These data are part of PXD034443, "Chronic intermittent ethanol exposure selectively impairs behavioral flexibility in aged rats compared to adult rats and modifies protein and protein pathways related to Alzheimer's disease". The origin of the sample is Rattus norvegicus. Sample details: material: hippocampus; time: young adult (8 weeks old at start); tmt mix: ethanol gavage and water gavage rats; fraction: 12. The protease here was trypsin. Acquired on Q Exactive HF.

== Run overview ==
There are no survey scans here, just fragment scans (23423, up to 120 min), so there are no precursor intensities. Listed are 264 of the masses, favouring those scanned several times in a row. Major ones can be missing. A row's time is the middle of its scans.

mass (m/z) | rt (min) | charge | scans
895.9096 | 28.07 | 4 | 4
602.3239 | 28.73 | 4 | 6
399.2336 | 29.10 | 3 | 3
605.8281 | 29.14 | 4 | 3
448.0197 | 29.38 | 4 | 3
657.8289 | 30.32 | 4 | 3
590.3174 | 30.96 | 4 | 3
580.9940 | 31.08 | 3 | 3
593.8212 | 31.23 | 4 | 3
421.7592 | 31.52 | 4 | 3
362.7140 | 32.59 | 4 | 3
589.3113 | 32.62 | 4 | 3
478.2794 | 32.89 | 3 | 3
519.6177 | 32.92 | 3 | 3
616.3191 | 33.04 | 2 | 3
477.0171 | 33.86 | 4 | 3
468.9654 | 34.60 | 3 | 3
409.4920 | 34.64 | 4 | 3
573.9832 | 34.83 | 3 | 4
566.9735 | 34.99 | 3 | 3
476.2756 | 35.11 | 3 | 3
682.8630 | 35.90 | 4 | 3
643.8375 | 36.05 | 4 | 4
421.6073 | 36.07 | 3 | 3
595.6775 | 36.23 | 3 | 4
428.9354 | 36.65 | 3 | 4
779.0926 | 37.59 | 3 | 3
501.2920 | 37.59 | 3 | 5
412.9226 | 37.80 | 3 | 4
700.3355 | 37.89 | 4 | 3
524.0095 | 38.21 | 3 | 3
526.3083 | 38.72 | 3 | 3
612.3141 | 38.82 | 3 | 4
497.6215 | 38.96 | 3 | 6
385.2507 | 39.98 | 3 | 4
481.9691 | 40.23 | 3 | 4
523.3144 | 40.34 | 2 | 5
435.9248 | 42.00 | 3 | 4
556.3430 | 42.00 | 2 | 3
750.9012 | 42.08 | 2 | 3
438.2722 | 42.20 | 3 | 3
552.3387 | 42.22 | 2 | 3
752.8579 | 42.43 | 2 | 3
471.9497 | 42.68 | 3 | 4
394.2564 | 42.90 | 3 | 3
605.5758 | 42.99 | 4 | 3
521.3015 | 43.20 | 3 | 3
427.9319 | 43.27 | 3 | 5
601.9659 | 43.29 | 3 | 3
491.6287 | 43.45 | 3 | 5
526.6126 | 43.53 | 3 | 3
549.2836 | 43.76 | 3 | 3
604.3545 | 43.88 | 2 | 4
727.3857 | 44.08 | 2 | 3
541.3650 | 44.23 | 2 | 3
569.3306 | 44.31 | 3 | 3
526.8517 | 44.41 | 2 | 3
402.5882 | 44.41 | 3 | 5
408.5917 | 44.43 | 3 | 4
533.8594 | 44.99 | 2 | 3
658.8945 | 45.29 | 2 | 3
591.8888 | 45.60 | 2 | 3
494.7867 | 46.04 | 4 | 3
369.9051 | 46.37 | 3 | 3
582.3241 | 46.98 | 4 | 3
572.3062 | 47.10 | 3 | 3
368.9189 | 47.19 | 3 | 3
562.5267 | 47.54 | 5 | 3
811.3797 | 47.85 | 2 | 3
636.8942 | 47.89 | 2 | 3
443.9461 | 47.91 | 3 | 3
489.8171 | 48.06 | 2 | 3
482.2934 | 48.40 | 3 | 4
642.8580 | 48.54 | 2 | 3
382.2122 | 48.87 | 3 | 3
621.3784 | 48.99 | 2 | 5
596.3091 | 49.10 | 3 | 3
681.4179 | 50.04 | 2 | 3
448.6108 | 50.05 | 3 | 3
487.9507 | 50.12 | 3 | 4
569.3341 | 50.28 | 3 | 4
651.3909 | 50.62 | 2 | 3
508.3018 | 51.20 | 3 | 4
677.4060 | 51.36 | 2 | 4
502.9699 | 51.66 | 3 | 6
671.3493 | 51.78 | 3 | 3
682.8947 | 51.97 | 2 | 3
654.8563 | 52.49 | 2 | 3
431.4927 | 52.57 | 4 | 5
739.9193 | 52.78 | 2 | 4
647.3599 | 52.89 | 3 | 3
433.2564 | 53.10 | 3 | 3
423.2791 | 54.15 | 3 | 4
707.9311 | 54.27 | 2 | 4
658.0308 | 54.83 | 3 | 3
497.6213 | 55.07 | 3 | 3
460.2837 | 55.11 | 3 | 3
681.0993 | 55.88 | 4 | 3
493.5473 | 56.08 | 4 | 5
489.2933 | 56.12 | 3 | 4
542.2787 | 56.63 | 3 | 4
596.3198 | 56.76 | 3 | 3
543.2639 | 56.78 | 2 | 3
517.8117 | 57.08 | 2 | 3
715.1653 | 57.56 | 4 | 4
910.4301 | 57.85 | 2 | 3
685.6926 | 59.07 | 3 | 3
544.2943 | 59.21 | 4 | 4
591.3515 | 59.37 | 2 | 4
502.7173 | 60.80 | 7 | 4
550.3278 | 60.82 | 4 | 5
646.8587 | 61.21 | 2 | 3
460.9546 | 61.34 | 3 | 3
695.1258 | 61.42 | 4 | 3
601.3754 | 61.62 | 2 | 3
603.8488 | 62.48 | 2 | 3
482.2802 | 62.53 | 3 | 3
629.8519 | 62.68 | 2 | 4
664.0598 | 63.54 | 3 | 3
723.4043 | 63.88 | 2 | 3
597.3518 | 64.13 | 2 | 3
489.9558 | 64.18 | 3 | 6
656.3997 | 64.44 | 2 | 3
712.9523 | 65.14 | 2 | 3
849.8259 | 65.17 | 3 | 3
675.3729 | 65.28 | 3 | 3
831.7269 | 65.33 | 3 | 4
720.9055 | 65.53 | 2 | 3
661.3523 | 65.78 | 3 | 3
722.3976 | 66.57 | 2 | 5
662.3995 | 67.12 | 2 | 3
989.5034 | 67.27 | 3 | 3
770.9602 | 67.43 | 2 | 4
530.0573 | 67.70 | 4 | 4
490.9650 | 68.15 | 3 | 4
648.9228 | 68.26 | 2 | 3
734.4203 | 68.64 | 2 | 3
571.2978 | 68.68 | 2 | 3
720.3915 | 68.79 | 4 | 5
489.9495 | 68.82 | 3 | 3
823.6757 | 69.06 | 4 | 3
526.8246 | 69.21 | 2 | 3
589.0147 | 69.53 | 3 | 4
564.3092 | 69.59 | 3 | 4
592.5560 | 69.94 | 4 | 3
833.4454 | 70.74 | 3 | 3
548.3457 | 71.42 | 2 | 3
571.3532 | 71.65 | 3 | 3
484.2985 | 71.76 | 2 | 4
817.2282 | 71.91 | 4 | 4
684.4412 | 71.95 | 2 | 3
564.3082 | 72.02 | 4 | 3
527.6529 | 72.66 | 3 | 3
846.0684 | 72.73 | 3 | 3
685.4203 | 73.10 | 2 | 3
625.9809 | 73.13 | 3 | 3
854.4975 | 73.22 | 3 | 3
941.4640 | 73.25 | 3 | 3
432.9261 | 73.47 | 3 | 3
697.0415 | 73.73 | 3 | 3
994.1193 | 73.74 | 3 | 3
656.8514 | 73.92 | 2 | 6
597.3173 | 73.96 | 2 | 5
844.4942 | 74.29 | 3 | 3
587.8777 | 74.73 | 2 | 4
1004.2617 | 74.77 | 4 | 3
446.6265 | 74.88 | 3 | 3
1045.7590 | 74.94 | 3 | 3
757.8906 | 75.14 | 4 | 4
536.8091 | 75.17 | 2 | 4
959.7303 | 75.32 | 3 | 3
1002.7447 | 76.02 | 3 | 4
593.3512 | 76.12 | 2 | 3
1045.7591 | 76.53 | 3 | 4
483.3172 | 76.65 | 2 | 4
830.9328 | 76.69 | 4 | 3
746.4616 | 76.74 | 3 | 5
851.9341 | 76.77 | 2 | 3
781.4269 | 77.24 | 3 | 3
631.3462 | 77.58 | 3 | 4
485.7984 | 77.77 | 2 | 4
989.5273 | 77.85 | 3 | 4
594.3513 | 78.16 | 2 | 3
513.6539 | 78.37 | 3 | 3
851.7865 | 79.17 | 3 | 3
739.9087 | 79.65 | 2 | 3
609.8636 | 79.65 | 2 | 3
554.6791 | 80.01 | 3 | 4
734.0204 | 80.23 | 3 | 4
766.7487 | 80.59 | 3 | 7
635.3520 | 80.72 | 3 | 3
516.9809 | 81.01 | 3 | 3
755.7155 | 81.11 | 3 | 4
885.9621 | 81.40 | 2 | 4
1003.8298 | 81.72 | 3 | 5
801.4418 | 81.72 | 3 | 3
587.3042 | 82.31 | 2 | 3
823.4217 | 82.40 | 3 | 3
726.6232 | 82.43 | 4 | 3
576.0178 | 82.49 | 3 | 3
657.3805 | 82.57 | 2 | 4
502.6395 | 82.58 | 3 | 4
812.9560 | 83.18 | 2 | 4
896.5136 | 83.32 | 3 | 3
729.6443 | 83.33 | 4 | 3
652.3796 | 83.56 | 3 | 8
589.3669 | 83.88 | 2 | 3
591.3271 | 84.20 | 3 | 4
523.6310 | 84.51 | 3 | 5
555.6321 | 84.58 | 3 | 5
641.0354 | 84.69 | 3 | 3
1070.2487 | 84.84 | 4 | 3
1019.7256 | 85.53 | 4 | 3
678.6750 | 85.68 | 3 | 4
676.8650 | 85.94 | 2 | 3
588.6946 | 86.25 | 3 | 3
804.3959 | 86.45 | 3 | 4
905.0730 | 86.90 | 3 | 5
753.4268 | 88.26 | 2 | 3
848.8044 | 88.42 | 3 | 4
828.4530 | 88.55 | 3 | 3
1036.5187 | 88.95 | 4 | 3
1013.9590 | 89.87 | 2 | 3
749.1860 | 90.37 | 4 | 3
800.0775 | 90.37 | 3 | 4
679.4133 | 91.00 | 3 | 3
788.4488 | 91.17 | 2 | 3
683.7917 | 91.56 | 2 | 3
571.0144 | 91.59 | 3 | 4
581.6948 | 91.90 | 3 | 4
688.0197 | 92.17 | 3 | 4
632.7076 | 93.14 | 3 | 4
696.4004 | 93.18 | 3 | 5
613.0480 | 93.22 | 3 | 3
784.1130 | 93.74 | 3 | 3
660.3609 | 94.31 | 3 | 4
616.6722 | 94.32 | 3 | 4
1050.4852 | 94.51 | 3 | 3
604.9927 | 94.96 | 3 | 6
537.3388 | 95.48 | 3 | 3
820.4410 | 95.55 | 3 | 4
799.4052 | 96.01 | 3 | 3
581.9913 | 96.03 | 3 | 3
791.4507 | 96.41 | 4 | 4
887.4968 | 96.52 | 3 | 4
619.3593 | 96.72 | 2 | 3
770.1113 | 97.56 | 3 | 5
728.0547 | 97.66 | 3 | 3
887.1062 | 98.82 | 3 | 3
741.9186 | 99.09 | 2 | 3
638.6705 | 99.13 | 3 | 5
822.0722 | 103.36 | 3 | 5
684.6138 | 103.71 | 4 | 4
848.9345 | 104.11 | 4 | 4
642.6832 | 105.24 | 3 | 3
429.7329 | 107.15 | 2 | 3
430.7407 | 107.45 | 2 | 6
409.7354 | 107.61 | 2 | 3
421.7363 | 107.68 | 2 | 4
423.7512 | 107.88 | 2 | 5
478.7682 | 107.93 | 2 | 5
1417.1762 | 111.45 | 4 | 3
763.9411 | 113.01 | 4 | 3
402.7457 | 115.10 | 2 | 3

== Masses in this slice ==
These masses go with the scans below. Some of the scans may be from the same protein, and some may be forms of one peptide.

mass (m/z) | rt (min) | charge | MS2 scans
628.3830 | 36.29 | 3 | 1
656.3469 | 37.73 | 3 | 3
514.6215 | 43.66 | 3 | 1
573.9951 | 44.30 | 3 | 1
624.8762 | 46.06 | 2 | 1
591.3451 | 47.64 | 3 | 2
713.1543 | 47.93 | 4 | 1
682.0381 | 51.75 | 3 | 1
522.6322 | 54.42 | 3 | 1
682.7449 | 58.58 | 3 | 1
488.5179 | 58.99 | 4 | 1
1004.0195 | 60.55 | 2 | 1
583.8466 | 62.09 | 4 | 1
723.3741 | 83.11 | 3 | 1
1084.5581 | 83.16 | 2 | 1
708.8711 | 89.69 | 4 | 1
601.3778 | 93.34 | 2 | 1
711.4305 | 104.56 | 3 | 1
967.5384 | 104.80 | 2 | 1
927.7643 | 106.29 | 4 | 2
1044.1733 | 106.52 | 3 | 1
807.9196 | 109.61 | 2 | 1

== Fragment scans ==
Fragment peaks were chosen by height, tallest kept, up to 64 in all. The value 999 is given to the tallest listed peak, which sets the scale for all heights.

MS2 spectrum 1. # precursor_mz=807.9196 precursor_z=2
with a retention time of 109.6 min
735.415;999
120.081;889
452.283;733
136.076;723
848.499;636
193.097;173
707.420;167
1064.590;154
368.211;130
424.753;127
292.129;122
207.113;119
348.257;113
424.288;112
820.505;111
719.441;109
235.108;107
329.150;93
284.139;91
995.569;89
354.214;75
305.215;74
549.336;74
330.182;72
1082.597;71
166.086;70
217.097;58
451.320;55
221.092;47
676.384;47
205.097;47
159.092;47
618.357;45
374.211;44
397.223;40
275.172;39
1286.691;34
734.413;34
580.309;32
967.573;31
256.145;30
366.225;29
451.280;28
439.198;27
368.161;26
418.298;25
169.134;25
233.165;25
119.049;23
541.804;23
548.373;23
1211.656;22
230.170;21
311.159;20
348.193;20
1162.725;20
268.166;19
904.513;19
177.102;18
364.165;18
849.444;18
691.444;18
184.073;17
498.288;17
Call: (+304.21)-FPWLFSFGYF
How sure: 0.99
From: Saccharopine dehydrogenase-like oxidoreductase (Sccpdh, Q6AY30)
Assignments:
b3 735.42
imm. F 120.08
b1 452.28
imm. Y 136.08
b4 848.50
internal GY-CO 193.10
a3 707.42
b6-H2O 1064.59
internal SFG 292.13
internal FS-CO 207.11
a1 424.29
a4 820.51
internal FS 235.11
y2 329.15
internal PW 284.14
b5 995.57
intact tag 305.22
b2 549.34
internal LFS-H2O 330.18
b6 1082.60
y1 166.09
internal FS-H2O 217.10
internal GY 221.09
internal FG 205.10
imm. W 159.09
internal PWL 397.22
b8 1286.69
a5 967.57
internal PW-CO 256.15
internal FSFG 439.20
y3-H2O 368.16
b7-H2O 1211.66
internal LFS 348.19
internal FG-CO 177.10

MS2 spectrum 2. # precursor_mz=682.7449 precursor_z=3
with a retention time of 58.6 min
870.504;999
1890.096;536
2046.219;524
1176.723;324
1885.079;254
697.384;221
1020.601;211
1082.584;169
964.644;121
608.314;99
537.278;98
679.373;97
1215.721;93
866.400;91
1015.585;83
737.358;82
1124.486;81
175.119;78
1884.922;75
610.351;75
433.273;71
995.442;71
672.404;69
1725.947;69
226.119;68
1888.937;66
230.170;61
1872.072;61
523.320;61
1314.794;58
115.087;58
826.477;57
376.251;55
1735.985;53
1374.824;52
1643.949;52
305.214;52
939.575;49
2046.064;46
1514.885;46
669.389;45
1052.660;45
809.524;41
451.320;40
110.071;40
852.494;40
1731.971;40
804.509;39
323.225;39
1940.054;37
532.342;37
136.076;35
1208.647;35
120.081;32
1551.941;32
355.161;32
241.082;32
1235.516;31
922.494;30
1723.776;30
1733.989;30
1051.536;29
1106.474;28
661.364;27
Call: (+304.21)-QVK(+304.21)PDPTPLLSSR
How sure: 0.99
From: Activating signal cointegrator 1 complex subunit 2 (Ascc2, A0A8I6ANY1)
Assignments:
y8 870.50
prec 2046.22
b5 1176.72
y10 1082.58
b3 964.64
y1 175.12
b1 433.27
y6 672.40
b7 1374.82
intact tag 305.21
y11 1514.89
y8-H2O 852.49
b2 532.34

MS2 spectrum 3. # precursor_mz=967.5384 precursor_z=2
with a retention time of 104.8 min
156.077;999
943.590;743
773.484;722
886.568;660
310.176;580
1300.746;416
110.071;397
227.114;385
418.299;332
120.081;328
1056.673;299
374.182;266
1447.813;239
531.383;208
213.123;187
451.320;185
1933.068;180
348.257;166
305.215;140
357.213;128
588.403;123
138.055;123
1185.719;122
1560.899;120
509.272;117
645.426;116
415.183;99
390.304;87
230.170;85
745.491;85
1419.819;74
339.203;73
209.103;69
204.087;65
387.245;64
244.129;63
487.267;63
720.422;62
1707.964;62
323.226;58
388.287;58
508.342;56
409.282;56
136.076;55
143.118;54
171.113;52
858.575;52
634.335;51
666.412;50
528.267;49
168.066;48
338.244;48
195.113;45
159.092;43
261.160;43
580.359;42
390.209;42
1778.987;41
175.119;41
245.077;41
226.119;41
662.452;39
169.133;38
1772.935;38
Call: (+304.21)-LLGGQIGLEDFIFAH
How sure: 0.50
Other possibilities: (+304.21)-LLGGQLGLEDFIFAH (confidence 0.50)
From: PDZ domain-containing protein GIPC1 (Gipc1, Q9Z254) (or a close relative)
Assignments, taking the likeliest candidate:
y1 156.08
b7 943.59
b5 773.48
b6 886.57
b10 1300.75
imm. H 110.07
y2 227.11
b1 418.30
imm. F 120.08
b8 1056.67
y3 374.18
b11 1447.81
b2 531.38
intact tag 305.22
b3 588.40
b9 1185.72
b12 1560.90
b4 645.43
internal GLED 415.18
a1 390.30
a5 745.49
a11 1419.82
y2-H2O 209.10
y4 487.27
b13 1707.96
internal LG-CO 143.12
internal LG 171.11
a6 858.58
y5 634.34
internal FI 261.16
b14 1778.99
internal ED 245.08

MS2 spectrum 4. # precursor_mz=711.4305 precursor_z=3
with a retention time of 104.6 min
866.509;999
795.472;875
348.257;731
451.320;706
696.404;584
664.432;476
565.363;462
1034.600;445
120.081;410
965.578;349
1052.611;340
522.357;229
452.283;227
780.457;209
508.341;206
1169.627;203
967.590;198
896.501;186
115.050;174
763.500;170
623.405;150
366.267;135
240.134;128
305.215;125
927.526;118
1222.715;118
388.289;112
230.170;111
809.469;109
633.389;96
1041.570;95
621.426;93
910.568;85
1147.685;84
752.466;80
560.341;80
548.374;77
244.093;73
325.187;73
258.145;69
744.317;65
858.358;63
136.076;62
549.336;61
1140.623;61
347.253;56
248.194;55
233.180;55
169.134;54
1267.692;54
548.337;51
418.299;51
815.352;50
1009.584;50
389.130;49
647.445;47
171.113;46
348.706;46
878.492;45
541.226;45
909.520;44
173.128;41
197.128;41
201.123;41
Call: (+304.21)-FPFVAVSIGFVVNK(+304.21)
How sure: 0.99
From: Inositol monophosphatase 1 (Impa1, P97697)
Assignments:
b5 866.51
b4 795.47
y1 451.32
b3 696.40
y3 664.43
y2 565.36
b7-H2O 1034.60
imm. F 120.08
b6 965.58
b7 1052.61
b1 452.28
y6 967.59
y4 763.50
internal AVS-H2O 240.13
intact tag 305.22
b9 1222.72
y5 910.57
b8-H2O 1147.69
internal AVS 258.15
b2 549.34
y2-NH3 548.34
internal VA 171.11
internal SI-CO 173.13
internal SI 201.12

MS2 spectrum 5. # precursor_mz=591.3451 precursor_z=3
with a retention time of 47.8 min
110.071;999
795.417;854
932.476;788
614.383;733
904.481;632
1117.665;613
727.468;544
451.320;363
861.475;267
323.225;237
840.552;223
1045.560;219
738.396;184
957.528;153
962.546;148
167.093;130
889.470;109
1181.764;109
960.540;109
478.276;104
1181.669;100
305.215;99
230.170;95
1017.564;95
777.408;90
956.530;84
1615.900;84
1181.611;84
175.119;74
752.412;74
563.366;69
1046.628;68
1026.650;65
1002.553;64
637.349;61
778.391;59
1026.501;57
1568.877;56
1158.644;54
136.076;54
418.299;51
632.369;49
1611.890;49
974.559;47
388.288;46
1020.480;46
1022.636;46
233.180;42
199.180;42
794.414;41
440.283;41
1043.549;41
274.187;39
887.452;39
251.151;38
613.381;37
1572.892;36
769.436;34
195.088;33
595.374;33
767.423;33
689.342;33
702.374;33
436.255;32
Call: no reliable match

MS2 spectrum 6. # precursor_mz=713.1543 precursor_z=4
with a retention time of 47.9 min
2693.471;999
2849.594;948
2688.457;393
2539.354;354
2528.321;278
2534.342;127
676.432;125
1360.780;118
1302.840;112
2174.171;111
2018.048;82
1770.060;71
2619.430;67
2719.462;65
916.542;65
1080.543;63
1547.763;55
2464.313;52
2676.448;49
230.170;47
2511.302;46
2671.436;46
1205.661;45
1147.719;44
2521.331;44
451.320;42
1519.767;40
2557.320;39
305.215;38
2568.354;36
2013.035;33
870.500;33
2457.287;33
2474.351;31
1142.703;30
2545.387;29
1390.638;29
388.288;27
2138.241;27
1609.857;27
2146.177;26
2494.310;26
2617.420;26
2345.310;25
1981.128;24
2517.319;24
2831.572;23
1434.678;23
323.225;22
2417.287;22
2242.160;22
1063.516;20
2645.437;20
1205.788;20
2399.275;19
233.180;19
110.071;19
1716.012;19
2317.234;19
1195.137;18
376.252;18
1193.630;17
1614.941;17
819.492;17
Call: (+304.21)-AEC(+57.02)GTTRPPC(+57.02)LPPK(+304.21)PQK(+304.21)
How sure: 0.90
From: SLIT-ROBO Rho GTPase-activating protein 3 (Srgap3, F1M5M9)
Assignments:
prec 2849.59
y3 676.43
y6 1302.84
b14 2174.17
y10 1770.06
b7 1080.54
b11 1547.76
y1 451.32
a11 1519.77
intact tag 305.22
y16 2474.35
a14 2146.18
y15 2345.31
b10 1434.68
b7-NH3 1063.52
y5 1205.79
b16 2399.28
b1 376.25

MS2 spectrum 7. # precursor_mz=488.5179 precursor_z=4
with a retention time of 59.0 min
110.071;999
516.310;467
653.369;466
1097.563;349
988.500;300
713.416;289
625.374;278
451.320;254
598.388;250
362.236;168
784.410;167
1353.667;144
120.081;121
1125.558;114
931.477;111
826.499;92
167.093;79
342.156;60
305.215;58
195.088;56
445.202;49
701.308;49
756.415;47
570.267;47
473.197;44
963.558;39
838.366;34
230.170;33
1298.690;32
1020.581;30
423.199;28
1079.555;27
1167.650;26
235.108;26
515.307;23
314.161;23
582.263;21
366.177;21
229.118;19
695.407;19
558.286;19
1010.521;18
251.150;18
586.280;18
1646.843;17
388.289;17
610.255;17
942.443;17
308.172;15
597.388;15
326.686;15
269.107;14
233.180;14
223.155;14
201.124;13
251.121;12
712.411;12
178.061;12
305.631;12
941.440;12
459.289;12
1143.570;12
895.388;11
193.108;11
Call: (+304.21)-GPGHMFGHLDFK(+304.21)
How sure: 0.99
From: Ras-specific guanine nucleotide-releasing factor 2 (Rasgrf2, Q99JE4)
Assignments:
imm. H 110.07
b3 516.31
b4 653.37
a8 1097.56
b7 988.50
y3 713.42
a4 625.37
y1 451.32
y2 598.39
b1 362.24
b5 784.41
b10 1353.67
imm. F 120.08
b8 1125.56
b6 931.48
y4 826.50
internal GH-CO 167.09
internal FGH 342.16
intact tag 305.22
internal GH 195.09
a5 756.42
internal GHMF 473.20
y5 963.56
y8 1298.69
y6 1020.58
internal GHLD 423.20
y7 1167.65
internal HLD 366.18
internal LD 229.12
y3-H2O 695.41
internal HL 251.15
internal GHL 308.17
internal HM 269.11
internal HL-CO 223.16
internal LD-CO 201.12
b2 459.29

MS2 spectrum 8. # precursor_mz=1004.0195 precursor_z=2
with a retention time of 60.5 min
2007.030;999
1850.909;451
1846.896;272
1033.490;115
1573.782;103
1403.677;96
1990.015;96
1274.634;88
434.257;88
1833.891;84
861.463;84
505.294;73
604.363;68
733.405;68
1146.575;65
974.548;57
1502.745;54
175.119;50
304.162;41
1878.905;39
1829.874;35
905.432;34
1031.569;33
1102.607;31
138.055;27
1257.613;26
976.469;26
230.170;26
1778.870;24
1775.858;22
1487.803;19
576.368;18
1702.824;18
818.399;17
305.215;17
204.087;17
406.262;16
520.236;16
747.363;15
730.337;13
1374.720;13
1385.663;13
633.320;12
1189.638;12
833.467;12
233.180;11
Call: (+304.21)-EAVEQLGASANLSEER
How sure: 0.99
From: COMM domain-containing protein 5 (Commd5, Q9ERR2)
Assignments:
prec 2007.03
y10 1033.49
y15 1573.78
y13 1403.68
y12 1274.63
b1 434.26
b5 861.46
b2 505.29
b3 604.36
b4 733.41
y11 1146.58
b6 974.55
y14 1502.75
y1 175.12
y2 304.16
y8 905.43
b7 1031.57
b8 1102.61
y12-NH3 1257.61
y9 976.47
b12 1487.80
a3 576.37
y7 818.40
intact tag 305.22
a1 406.26
y4 520.24
y6 747.36
y6-NH3 730.34
b11 1374.72
y13-H2O 1385.66
y5 633.32
b9 1189.64
a5 833.47

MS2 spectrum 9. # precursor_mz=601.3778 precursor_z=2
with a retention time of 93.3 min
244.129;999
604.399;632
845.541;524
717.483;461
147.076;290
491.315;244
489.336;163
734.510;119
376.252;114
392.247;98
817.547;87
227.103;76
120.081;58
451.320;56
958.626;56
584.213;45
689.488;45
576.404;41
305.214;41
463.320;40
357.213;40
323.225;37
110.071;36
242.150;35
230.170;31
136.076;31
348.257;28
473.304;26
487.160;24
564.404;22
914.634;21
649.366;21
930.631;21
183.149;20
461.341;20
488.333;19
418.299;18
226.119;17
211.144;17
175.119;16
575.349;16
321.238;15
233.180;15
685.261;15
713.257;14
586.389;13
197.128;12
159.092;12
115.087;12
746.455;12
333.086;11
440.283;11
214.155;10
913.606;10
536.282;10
Call: (+304.21)-SVLLQLPQ
How sure: 0.99
From: Prohibitin 1 (Phb1, P67779)
Assignments:
y2 244.13
b3 604.40
b5 845.54
b4 717.48
y1 147.08
b2 491.32
b1 392.25
a5 817.55
y2-NH3 227.10
b6 958.63
a4 689.49
a3 576.40
intact tag 305.21
a2 463.32
y3 357.21
internal LQ 242.15
b2-H2O 473.30
a6 930.63
internal LP-CO 183.15
y2-H2O 226.12
internal LP 211.14
b3-H2O 586.39
internal LQ-CO 214.16

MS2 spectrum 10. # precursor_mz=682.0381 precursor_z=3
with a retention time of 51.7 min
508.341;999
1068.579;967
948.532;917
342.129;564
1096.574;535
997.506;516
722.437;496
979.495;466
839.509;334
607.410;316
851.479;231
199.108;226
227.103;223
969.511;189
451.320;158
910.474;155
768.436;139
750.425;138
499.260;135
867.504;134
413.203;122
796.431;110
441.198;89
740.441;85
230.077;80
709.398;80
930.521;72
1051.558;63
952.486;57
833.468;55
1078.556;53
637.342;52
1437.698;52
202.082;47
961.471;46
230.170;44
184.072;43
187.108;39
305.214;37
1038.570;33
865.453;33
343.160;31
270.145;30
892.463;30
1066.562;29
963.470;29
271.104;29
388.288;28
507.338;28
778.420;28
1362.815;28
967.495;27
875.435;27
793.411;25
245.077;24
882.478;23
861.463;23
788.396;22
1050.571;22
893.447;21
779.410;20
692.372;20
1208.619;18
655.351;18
Call: NDIRPLSNSVPEDVGK(+304.21)
How sure: 0.99
From: Small glutamine-rich tetratricopeptide repeat-containing protein beta (Sgtb, Q80W98)
Assignments:
y2 508.34
a10 1068.58
y6 948.53
internal PED 342.13
b10 1096.57
b9 997.51
y4 722.44
b9-H2O 979.50
y3 607.41
y5 851.48
internal PE-CO 199.11
internal PE 227.10
a9 969.51
y1 451.32
b8 910.47
a7 768.44
b4 499.26
internal SVPE 413.20
b7 796.43
internal VPED 441.20
b2 230.08
b6 709.40
y6-H2O 930.52
y5-H2O 833.47
b10-H2O 1078.56
b13 1437.70
a2 202.08
internal SV 187.11
intact tag 305.21
b3 343.16
b8-H2O 892.46
b7-H2O 778.42
internal ED 245.08
a8 882.48
b15-H2O^2 788.40
b8-NH3 893.45
b7-NH3 779.41
b6-NH3 692.37

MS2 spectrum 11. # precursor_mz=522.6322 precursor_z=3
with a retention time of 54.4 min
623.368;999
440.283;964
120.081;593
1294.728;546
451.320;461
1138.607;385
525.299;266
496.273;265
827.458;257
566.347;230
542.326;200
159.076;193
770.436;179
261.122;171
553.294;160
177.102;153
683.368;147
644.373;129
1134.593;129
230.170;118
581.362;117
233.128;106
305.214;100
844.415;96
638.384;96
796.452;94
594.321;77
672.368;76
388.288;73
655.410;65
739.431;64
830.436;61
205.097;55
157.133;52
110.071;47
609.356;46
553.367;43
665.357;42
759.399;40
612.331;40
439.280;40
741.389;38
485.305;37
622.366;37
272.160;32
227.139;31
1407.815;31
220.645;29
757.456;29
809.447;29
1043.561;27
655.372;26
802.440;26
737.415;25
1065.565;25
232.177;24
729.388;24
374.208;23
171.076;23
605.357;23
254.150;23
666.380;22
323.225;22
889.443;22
Call: (+304.21)-SAIYGFGDK(+304.21)
How sure: 0.99
From: Saccharopine dehydrogenase-like oxidoreductase (Sccpdh, Q6AY30)
Assignments:
y3 623.37
imm. F 120.08
y1 451.32
y5 827.46
y2 566.35
y4 770.44
intact tag 305.21
b5 796.45
b4 739.43
y5-H2O 809.45
y3-H2O 605.36

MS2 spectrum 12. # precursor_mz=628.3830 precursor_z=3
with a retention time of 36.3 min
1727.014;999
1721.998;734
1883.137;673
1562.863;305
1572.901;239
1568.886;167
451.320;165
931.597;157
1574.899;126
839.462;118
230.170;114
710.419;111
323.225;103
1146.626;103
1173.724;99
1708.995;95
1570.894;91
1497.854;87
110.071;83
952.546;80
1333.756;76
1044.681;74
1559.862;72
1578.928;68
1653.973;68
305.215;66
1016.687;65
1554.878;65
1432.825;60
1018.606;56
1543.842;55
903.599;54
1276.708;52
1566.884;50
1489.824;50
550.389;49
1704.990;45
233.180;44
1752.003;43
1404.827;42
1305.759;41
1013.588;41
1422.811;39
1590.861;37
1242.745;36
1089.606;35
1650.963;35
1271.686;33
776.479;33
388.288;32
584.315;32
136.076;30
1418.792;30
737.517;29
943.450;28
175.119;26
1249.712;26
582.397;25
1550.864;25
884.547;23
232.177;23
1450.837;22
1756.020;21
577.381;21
Call: (+304.21)-K(+304.21)GHLEC(+57.02)VK(+304.21)
How sure: 0.99
From: Kinase D-interacting substrate of 220 kDa (Kidins220, Q9EQG6)
Assignments:
prec 1883.14
y1 451.32
b3 931.60
y4 839.46
y3 710.42
y7 1146.63
b5 1173.72
imm. H 110.07
y5 952.55
b6 1333.76
b4 1044.68
intact tag 305.22
a4 1016.69
b7 1432.83
a3 903.60
y2 550.39
a7 1404.83
a6 1305.76
y6 1089.61
b1 737.52

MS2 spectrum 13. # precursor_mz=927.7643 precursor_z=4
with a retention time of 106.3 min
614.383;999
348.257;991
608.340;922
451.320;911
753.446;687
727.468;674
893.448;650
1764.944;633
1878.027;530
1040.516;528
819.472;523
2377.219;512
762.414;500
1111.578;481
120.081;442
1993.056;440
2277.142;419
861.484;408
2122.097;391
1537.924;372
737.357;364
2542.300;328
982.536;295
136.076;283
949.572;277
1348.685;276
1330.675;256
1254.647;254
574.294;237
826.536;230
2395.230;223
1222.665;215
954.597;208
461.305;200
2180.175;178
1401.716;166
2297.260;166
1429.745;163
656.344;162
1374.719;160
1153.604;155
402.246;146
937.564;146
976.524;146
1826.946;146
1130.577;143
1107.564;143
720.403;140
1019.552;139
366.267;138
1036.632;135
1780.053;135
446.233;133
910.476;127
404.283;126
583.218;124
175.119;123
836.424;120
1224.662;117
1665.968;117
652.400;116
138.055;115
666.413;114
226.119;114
Call: (+304.21)-SIFTPVSS(+79.97)K(+304.21)ELDESSVFVLGAVLYK(+304.21)
How sure: 0.35
Other possibilities: (+304.21)-SIFTPVS(+79.97)SK(+304.21)ELDESSVFVLGAVLYK(+304.21) (confidence 0.35); (+304.21)-SIFTPVSSK(+304.21)ELDES(+79.97)SVFVLGAVLYK(+304.21) (confidence 0.15); (+304.21)-SIFTPVSSK(+304.21)ELDESS(+79.97)VFVLGAVLYK(+304.21) (confidence 0.10)
From: Adhesion G protein-coupled receptor B3 (Adgrb3, D4A831)
Assignments, taking the likeliest candidate:
y2 614.38
y1 451.32
b4 753.45
y3 727.47
b10 1764.94
b11 1878.03
b16-H2O 2377.22
imm. F 120.08
b12 1993.06
b13 2122.10
b9-H3PO4 1537.92
b17 2542.30
imm. Y 136.08
b6 949.57
y4 826.54
b16 2395.23
b17-H3PO4^2 1222.67
y6 954.60
b16-H3PO4 2297.26
y6-NH3 937.56
y22^3 1019.55
b11-H3PO4 1780.05
b3 652.40

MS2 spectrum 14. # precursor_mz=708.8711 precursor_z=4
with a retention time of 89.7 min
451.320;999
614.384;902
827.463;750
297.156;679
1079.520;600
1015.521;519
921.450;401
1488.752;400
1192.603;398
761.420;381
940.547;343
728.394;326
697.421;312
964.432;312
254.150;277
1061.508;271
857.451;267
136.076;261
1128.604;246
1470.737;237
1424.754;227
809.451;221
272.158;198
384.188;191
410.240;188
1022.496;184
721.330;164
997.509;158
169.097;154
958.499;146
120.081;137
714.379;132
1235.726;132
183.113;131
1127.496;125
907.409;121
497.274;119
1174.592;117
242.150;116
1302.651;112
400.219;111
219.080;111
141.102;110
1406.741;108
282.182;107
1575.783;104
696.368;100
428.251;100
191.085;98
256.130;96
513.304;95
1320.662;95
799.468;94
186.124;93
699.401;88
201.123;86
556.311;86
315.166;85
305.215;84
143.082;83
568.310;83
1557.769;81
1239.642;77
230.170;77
Call: ISALQSAGVIVSMSPAQLGTC(+57.02)M(+15.99)YK(+304.21)
How sure: 0.99
From: Succinate--CoA ligase [ADP/GDP-forming] subunit alpha, mitochondrial (Suclg1, P13086)
Assignments:
y1 451.32
y2 614.38
b9 827.46
internal PAQ 297.16
y6 1079.52
y6-CH4SO 1015.52
y4 921.45
y10 1488.75
y7 1192.60
y3 761.42
b10 940.55
b8 728.39
y3-CH4SO 697.42
b3-H2O 254.15
y6-H2O 1061.51
y4-CH4SO 857.45
imm. Y 136.08
y7-CH4SO 1128.60
y10-H2O 1470.74
b15-NH3 1424.75
b9-H2O 809.45
b3 272.16
internal SPAQ 384.19
internal PAQL 410.24
y5 1022.50
internal PA 169.10
y5-CH4SO 958.50
b2-H2O 183.11
y7-H2O 1174.59
internal LQ 242.15
y8-H2O 1302.65
internal SALQ 400.22
internal SM 219.08
internal PA-CO 141.10
y11 1575.78
internal SM-CO 191.09
internal SPA 256.13
b5 513.30
y8 1320.66
a9 799.47
b2 201.12
internal SAGV 315.17
intact tag 305.22
internal PAQLGT 568.31
y11-H2O 1557.77

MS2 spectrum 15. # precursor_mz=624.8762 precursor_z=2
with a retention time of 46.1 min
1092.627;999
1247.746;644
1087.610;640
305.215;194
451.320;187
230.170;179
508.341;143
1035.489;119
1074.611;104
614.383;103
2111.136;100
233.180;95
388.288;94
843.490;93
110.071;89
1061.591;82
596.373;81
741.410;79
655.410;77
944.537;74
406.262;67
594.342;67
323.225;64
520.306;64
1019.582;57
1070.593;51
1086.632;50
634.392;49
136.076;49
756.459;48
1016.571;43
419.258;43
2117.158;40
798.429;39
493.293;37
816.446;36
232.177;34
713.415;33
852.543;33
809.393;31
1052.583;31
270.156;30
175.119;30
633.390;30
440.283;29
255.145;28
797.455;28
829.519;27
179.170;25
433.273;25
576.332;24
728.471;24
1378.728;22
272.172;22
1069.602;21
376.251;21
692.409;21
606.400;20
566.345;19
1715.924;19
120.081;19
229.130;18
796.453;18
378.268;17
Call: no reliable match

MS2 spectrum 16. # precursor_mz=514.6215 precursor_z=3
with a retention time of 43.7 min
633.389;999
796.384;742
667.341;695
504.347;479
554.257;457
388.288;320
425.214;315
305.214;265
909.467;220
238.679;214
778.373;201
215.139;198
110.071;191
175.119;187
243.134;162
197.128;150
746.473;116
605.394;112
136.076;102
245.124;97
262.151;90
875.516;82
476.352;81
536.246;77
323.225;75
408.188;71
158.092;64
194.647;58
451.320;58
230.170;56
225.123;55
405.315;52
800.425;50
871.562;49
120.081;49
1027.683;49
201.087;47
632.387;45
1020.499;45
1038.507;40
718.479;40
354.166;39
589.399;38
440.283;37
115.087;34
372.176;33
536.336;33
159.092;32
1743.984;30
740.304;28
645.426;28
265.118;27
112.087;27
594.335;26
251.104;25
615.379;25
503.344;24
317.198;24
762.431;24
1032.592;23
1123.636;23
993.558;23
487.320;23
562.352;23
Call: K(+304.21)AEIELEYSR
How sure: 0.95
From: SLIT-ROBO Rho GTPase-activating protein 3 (Srgap3, F1M5M9)
Assignments:
b3 633.39
y6 796.38
y5 667.34
b2 504.35
y4 554.26
y3 425.21
intact tag 305.21
y7 909.47
y6-H2O 778.37
internal EI-CO 215.14
y1 175.12
internal EI 243.13
b4 746.47
a3 605.39
imm. Y 136.08
y2-NH3 245.12
y2 262.15
b5 875.52
a2 476.35
y4-H2O 536.25
y3-NH3 408.19
y1-NH3 158.09
internal EI-H2O 225.12
a1 405.32
internal AE 201.09
y8-H2O 1020.50
y8 1038.51
a4 718.48
internal EIE-H2O 354.17
internal EIE 372.18
imm. R-NH3 112.09
internal YS 251.10
b3-H2O 615.38
b3^2 317.20
b2-NH3 487.32

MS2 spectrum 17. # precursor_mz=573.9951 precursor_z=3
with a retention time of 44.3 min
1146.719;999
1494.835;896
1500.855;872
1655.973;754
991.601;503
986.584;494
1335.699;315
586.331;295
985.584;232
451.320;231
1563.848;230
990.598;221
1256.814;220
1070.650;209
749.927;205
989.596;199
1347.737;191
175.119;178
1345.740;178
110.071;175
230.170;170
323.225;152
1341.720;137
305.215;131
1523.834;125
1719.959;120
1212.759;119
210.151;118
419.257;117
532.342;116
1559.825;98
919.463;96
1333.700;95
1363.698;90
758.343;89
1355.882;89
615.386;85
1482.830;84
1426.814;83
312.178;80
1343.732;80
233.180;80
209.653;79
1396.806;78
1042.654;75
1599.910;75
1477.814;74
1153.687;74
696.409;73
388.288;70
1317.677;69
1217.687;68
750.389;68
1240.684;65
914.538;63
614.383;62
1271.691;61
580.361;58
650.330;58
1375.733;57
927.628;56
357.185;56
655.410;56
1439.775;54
Call: (+304.21)-K(+304.21)AFDM(+15.99)ISQR
How sure: 0.90
From: PDZ domain-containing protein GIPC1 (Gipc1, Q9Z254)
Assignments:
y5-CH4SO 586.33
b4 1070.65
y1 175.12
intact tag 305.22
y8-CH4SO 919.46
a4 1042.65
b5-CH4SO 1153.69
b5 1217.69
y5 650.33
a3 927.63

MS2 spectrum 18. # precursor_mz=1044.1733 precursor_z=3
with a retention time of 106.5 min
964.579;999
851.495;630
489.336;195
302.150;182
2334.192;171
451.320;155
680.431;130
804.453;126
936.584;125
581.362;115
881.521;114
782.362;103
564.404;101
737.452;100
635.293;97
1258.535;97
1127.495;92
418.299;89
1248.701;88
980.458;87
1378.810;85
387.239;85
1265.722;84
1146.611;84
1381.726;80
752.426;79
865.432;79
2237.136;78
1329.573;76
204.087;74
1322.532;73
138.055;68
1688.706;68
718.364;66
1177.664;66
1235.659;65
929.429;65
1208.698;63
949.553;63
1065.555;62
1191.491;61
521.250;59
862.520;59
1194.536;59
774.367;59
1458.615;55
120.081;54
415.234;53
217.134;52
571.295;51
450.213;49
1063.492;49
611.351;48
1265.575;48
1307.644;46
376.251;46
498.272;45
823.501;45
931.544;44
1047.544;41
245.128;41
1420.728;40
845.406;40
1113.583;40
Call: (+304.21)-LYVGNIPFGITEEAMM(+15.99)DFFNAQM(+15.99)R
How sure: 0.90
Other possibilities: (+304.21)-LYVGNIPFGITEEAM(+15.99)MDFFNAQM(+15.99)R (confidence 0.05)
From: Splicing factor U2AF subunit (U2af2, F2Z3T9)
Assignments, taking the likeliest candidate:
b6 964.58
b5 851.50
internal PFG 302.15
b3 680.43
a6 936.58
b2 581.36
y6 782.36
b4 737.45
y5 635.29
y10-CH4SO 1258.54
y9-CH4SO 1127.50
b1 418.30
b9-NH3 1248.70
y8-CH4SO 980.46
b10 1378.81
b9 1265.72
y7-CH4SO 865.43
y11-CH4SO 1329.57
y10 1322.53
y14-CH4SO 1688.71
y6-CH4SO 718.36
y7 929.43
b8 1208.70
y9 1191.49
y4 521.25
y12-CH4SO 1458.62
imm. F 120.08
internal IPFG 415.23
internal PF-CO 217.13
y5-CH4SO 571.30
y3 450.21
a5 823.50
internal PF 245.13

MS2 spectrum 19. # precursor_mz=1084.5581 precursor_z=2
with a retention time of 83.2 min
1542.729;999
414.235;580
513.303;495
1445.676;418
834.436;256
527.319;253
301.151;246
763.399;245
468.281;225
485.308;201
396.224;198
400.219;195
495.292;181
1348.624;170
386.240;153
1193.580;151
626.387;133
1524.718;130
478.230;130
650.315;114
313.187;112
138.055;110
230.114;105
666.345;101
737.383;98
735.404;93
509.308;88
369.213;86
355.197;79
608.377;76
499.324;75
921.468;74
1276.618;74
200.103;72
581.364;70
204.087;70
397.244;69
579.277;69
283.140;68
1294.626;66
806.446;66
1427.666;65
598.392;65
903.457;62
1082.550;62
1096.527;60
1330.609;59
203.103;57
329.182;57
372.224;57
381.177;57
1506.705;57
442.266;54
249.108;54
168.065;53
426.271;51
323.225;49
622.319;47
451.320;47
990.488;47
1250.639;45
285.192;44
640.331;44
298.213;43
Call: VTGAALIPPPGETALASSGQTTE
How sure: 0.90
From: NADH dehydrogenase [ubiquinone] 1 alpha subcomplex assembly factor 3 (Ndufaf3, O08776)
Assignments:
y16 1542.73
b6 513.30
y15 1445.68
internal TGAA 301.15
a6 485.31
b5 400.22
b6-H2O 495.29
y14 1348.62
b7 626.39
y16-H2O 1524.72
internal PPPGE 478.23
internal GAAL 313.19
internal TGA 230.11
b7-H2O 608.38
internal GAA 200.10
internal PPPGET 579.28
y15-H2O 1427.67
a7 598.39
y14-H2O 1330.61
b4 329.18
a5 372.22
internal PPGE 381.18
y2 249.11
internal ALI 298.21

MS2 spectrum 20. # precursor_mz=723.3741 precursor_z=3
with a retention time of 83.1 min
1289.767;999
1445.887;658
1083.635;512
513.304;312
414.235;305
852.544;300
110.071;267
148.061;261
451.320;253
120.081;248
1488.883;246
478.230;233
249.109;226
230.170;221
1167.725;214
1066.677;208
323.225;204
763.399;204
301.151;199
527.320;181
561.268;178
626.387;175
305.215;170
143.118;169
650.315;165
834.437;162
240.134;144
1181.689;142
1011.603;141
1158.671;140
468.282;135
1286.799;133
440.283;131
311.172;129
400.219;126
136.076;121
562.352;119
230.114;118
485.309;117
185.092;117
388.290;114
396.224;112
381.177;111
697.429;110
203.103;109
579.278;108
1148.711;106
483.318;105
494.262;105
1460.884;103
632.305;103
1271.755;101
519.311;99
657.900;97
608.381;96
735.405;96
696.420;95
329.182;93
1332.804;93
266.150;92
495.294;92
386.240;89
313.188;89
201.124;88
The same neutral mass as scan 19, at another charge and at about the same time. Shared peaks include scan 19's b4, b5, b6, b7 and y2.
Call: VTGAALIPPPGETALASSGQTTE
How sure: 0.90
From: NADH dehydrogenase [ubiquinone] 1 alpha subcomplex assembly factor 3 (Ndufaf3, O08776)
Assignments:
b6 513.30
y1 148.06
y2 249.11
b7 626.39
b3-H2O 240.13
b4-H2O 311.17
b5 400.22
a6 485.31
b7-H2O 608.38
b4 329.18
b6-H2O 495.29
b2 201.12

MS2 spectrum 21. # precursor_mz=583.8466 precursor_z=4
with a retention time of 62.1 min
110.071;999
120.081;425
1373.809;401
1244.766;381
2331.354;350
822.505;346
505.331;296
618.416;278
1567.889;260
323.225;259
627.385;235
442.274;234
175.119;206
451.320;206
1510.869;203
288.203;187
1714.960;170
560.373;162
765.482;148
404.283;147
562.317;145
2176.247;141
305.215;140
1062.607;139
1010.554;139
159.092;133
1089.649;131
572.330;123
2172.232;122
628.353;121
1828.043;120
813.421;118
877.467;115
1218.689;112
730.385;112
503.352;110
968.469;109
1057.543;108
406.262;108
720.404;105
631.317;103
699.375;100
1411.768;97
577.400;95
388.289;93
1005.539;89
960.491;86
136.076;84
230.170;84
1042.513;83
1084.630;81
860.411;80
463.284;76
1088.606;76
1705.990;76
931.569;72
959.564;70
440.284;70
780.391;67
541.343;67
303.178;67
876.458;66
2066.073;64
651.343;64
Call: (+304.21)-TVLFGHEGQK(+304.21)PLELR
How sure: 0.99
From: Ras-specific guanine nucleotide-releasing factor 2 (Rasgrf2, Q99JE4)
Assignments:
imm. H 110.07
imm. F 120.08
y9 1373.81
y8 1244.77
b5 822.51
b2 505.33
b3 618.42
y11 1567.89
y5 627.39
y1 175.12
y10 1510.87
y2 288.20
y12 1714.96
b4 765.48
intact tag 305.22
y12^3 572.33
y13 1828.04
b1 406.26
b7 1088.61
b10 1705.99
a6 931.57
b6 959.56

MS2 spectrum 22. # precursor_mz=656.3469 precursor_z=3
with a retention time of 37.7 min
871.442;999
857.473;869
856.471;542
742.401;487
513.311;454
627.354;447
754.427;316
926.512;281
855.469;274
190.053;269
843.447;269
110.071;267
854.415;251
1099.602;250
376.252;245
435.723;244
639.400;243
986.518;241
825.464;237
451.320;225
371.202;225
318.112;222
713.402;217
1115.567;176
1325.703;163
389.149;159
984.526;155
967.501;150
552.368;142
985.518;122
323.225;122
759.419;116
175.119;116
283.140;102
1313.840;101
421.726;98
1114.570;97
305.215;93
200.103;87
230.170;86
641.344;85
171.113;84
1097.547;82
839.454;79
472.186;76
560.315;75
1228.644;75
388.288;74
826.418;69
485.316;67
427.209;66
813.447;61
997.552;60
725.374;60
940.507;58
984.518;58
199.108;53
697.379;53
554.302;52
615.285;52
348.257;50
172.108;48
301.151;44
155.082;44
Call: (+304.21)-AHNNELEPTPGNTLR
How sure: 0.98
From: DNA-directed RNA polymerase subunit (Polr2a, D4A5A6)
Assignments:
b2 513.31
b3 627.35
y8 855.47
imm. H 110.07
b1 376.25
b5^2 435.72
b4^2 371.20
y1 175.12
intact tag 305.22
y5 560.32
a2 485.32
b5-NH3^2 427.21
y9 984.52
a1 348.26

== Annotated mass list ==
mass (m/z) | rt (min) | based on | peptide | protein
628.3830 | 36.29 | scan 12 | (+304.21)-K(+304.21)GHLEC(+57.02)VK(+304.21) | Kidins220
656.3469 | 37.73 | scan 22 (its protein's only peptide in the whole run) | (+304.21)-AHNNELEPTPGNTLR | Polr2a (rests on one peptide)
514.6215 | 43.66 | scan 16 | K(+304.21)AEIELEYSR | Srgap3
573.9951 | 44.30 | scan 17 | (+304.21)-K(+304.21)AFDM(+15.99)ISQR | Gipc1
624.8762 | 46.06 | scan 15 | unknown | -
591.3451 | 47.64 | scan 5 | unknown | -
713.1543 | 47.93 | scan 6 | (+304.21)-AEC(+57.02)GTTRPPC(+57.02)LPPK(+304.21)PQK(+304.21) | Srgap3
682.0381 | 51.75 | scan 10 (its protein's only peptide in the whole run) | NDIRPLSNSVPEDVGK(+304.21) | Sgtb (rests on one peptide)
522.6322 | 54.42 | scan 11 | (+304.21)-SAIYGFGDK(+304.21) | Sccpdh
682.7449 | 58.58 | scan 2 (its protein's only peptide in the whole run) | (+304.21)-QVK(+304.21)PDPTPLLSSR | Ascc2 (rests on one peptide)
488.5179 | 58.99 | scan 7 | (+304.21)-GPGHMFGHLDFK(+304.21) | Rasgrf2
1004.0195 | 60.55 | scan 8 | (+304.21)-EAVEQLGASANLSEER | Commd5
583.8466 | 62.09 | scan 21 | (+304.21)-TVLFGHEGQK(+304.21)PLELR | Rasgrf2
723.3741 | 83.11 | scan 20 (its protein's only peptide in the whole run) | VTGAALIPPPGETALASSGQTTE | Ndufaf3 (rests on one peptide)
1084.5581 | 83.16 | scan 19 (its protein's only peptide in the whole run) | VTGAALIPPPGETALASSGQTTE | Ndufaf3 (rests on one peptide)
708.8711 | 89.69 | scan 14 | ISALQSAGVIVSMSPAQLGTC(+57.02)M(+15.99)YK(+304.21) | Suclg1
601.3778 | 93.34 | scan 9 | (+304.21)-SVLLQLPQ | Phb1
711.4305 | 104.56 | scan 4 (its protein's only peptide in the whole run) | (+304.21)-FPFVAVSIGFVVNK(+304.21) | Impa1 (rests on one peptide)
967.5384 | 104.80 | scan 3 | (+304.21)-LLGGQIGLEDFIFAH (I or L uncertain) | Gipc1 (or a close relative)
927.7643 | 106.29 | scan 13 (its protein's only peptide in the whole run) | (+304.21)-SIFTPVSS(+79.97)K(+304.21)ELDESSVFVLGAVLYK(+304.21) (site uncertain) | Adgrb3 (rests on one peptide)
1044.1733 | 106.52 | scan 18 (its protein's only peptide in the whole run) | (+304.21)-LYVGNIPFGITEEAMM(+15.99)DFFNAQM(+15.99)R (site uncertain) | U2af2 (rests on one peptide)
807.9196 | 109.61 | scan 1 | (+304.21)-FPWLFSFGYF | Sccpdh

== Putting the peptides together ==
- Scans 1 and 11: 2 peptides of Saccharopine dehydrogenase-like oxidoreductase (Sccpdh, Q6AY30). These scans cover residues 199-207 and 312-321 of its 429 residues.
- Scans 3 and 17: 2 peptides of PDZ domain-containing protein GIPC1 (Gipc1, Q9Z254). These scans cover residues 112-126 and 216-224 of its 333 residues. 1 of the peptides could also come from a close relative.
- Scans 6 and 16: 2 peptides of SLIT-ROBO Rho GTPase-activating protein 3 (Srgap3, F1M5M9). These scans cover residues 56-65 and 473-489 of its 1099 residues.
- Scans 7 and 21: 2 peptides of Ras-specific guanine nucleotide-releasing factor 2 (Rasgrf2, Q99JE4). These scans cover residues 100-114 and 542-553 of its 1190 residues.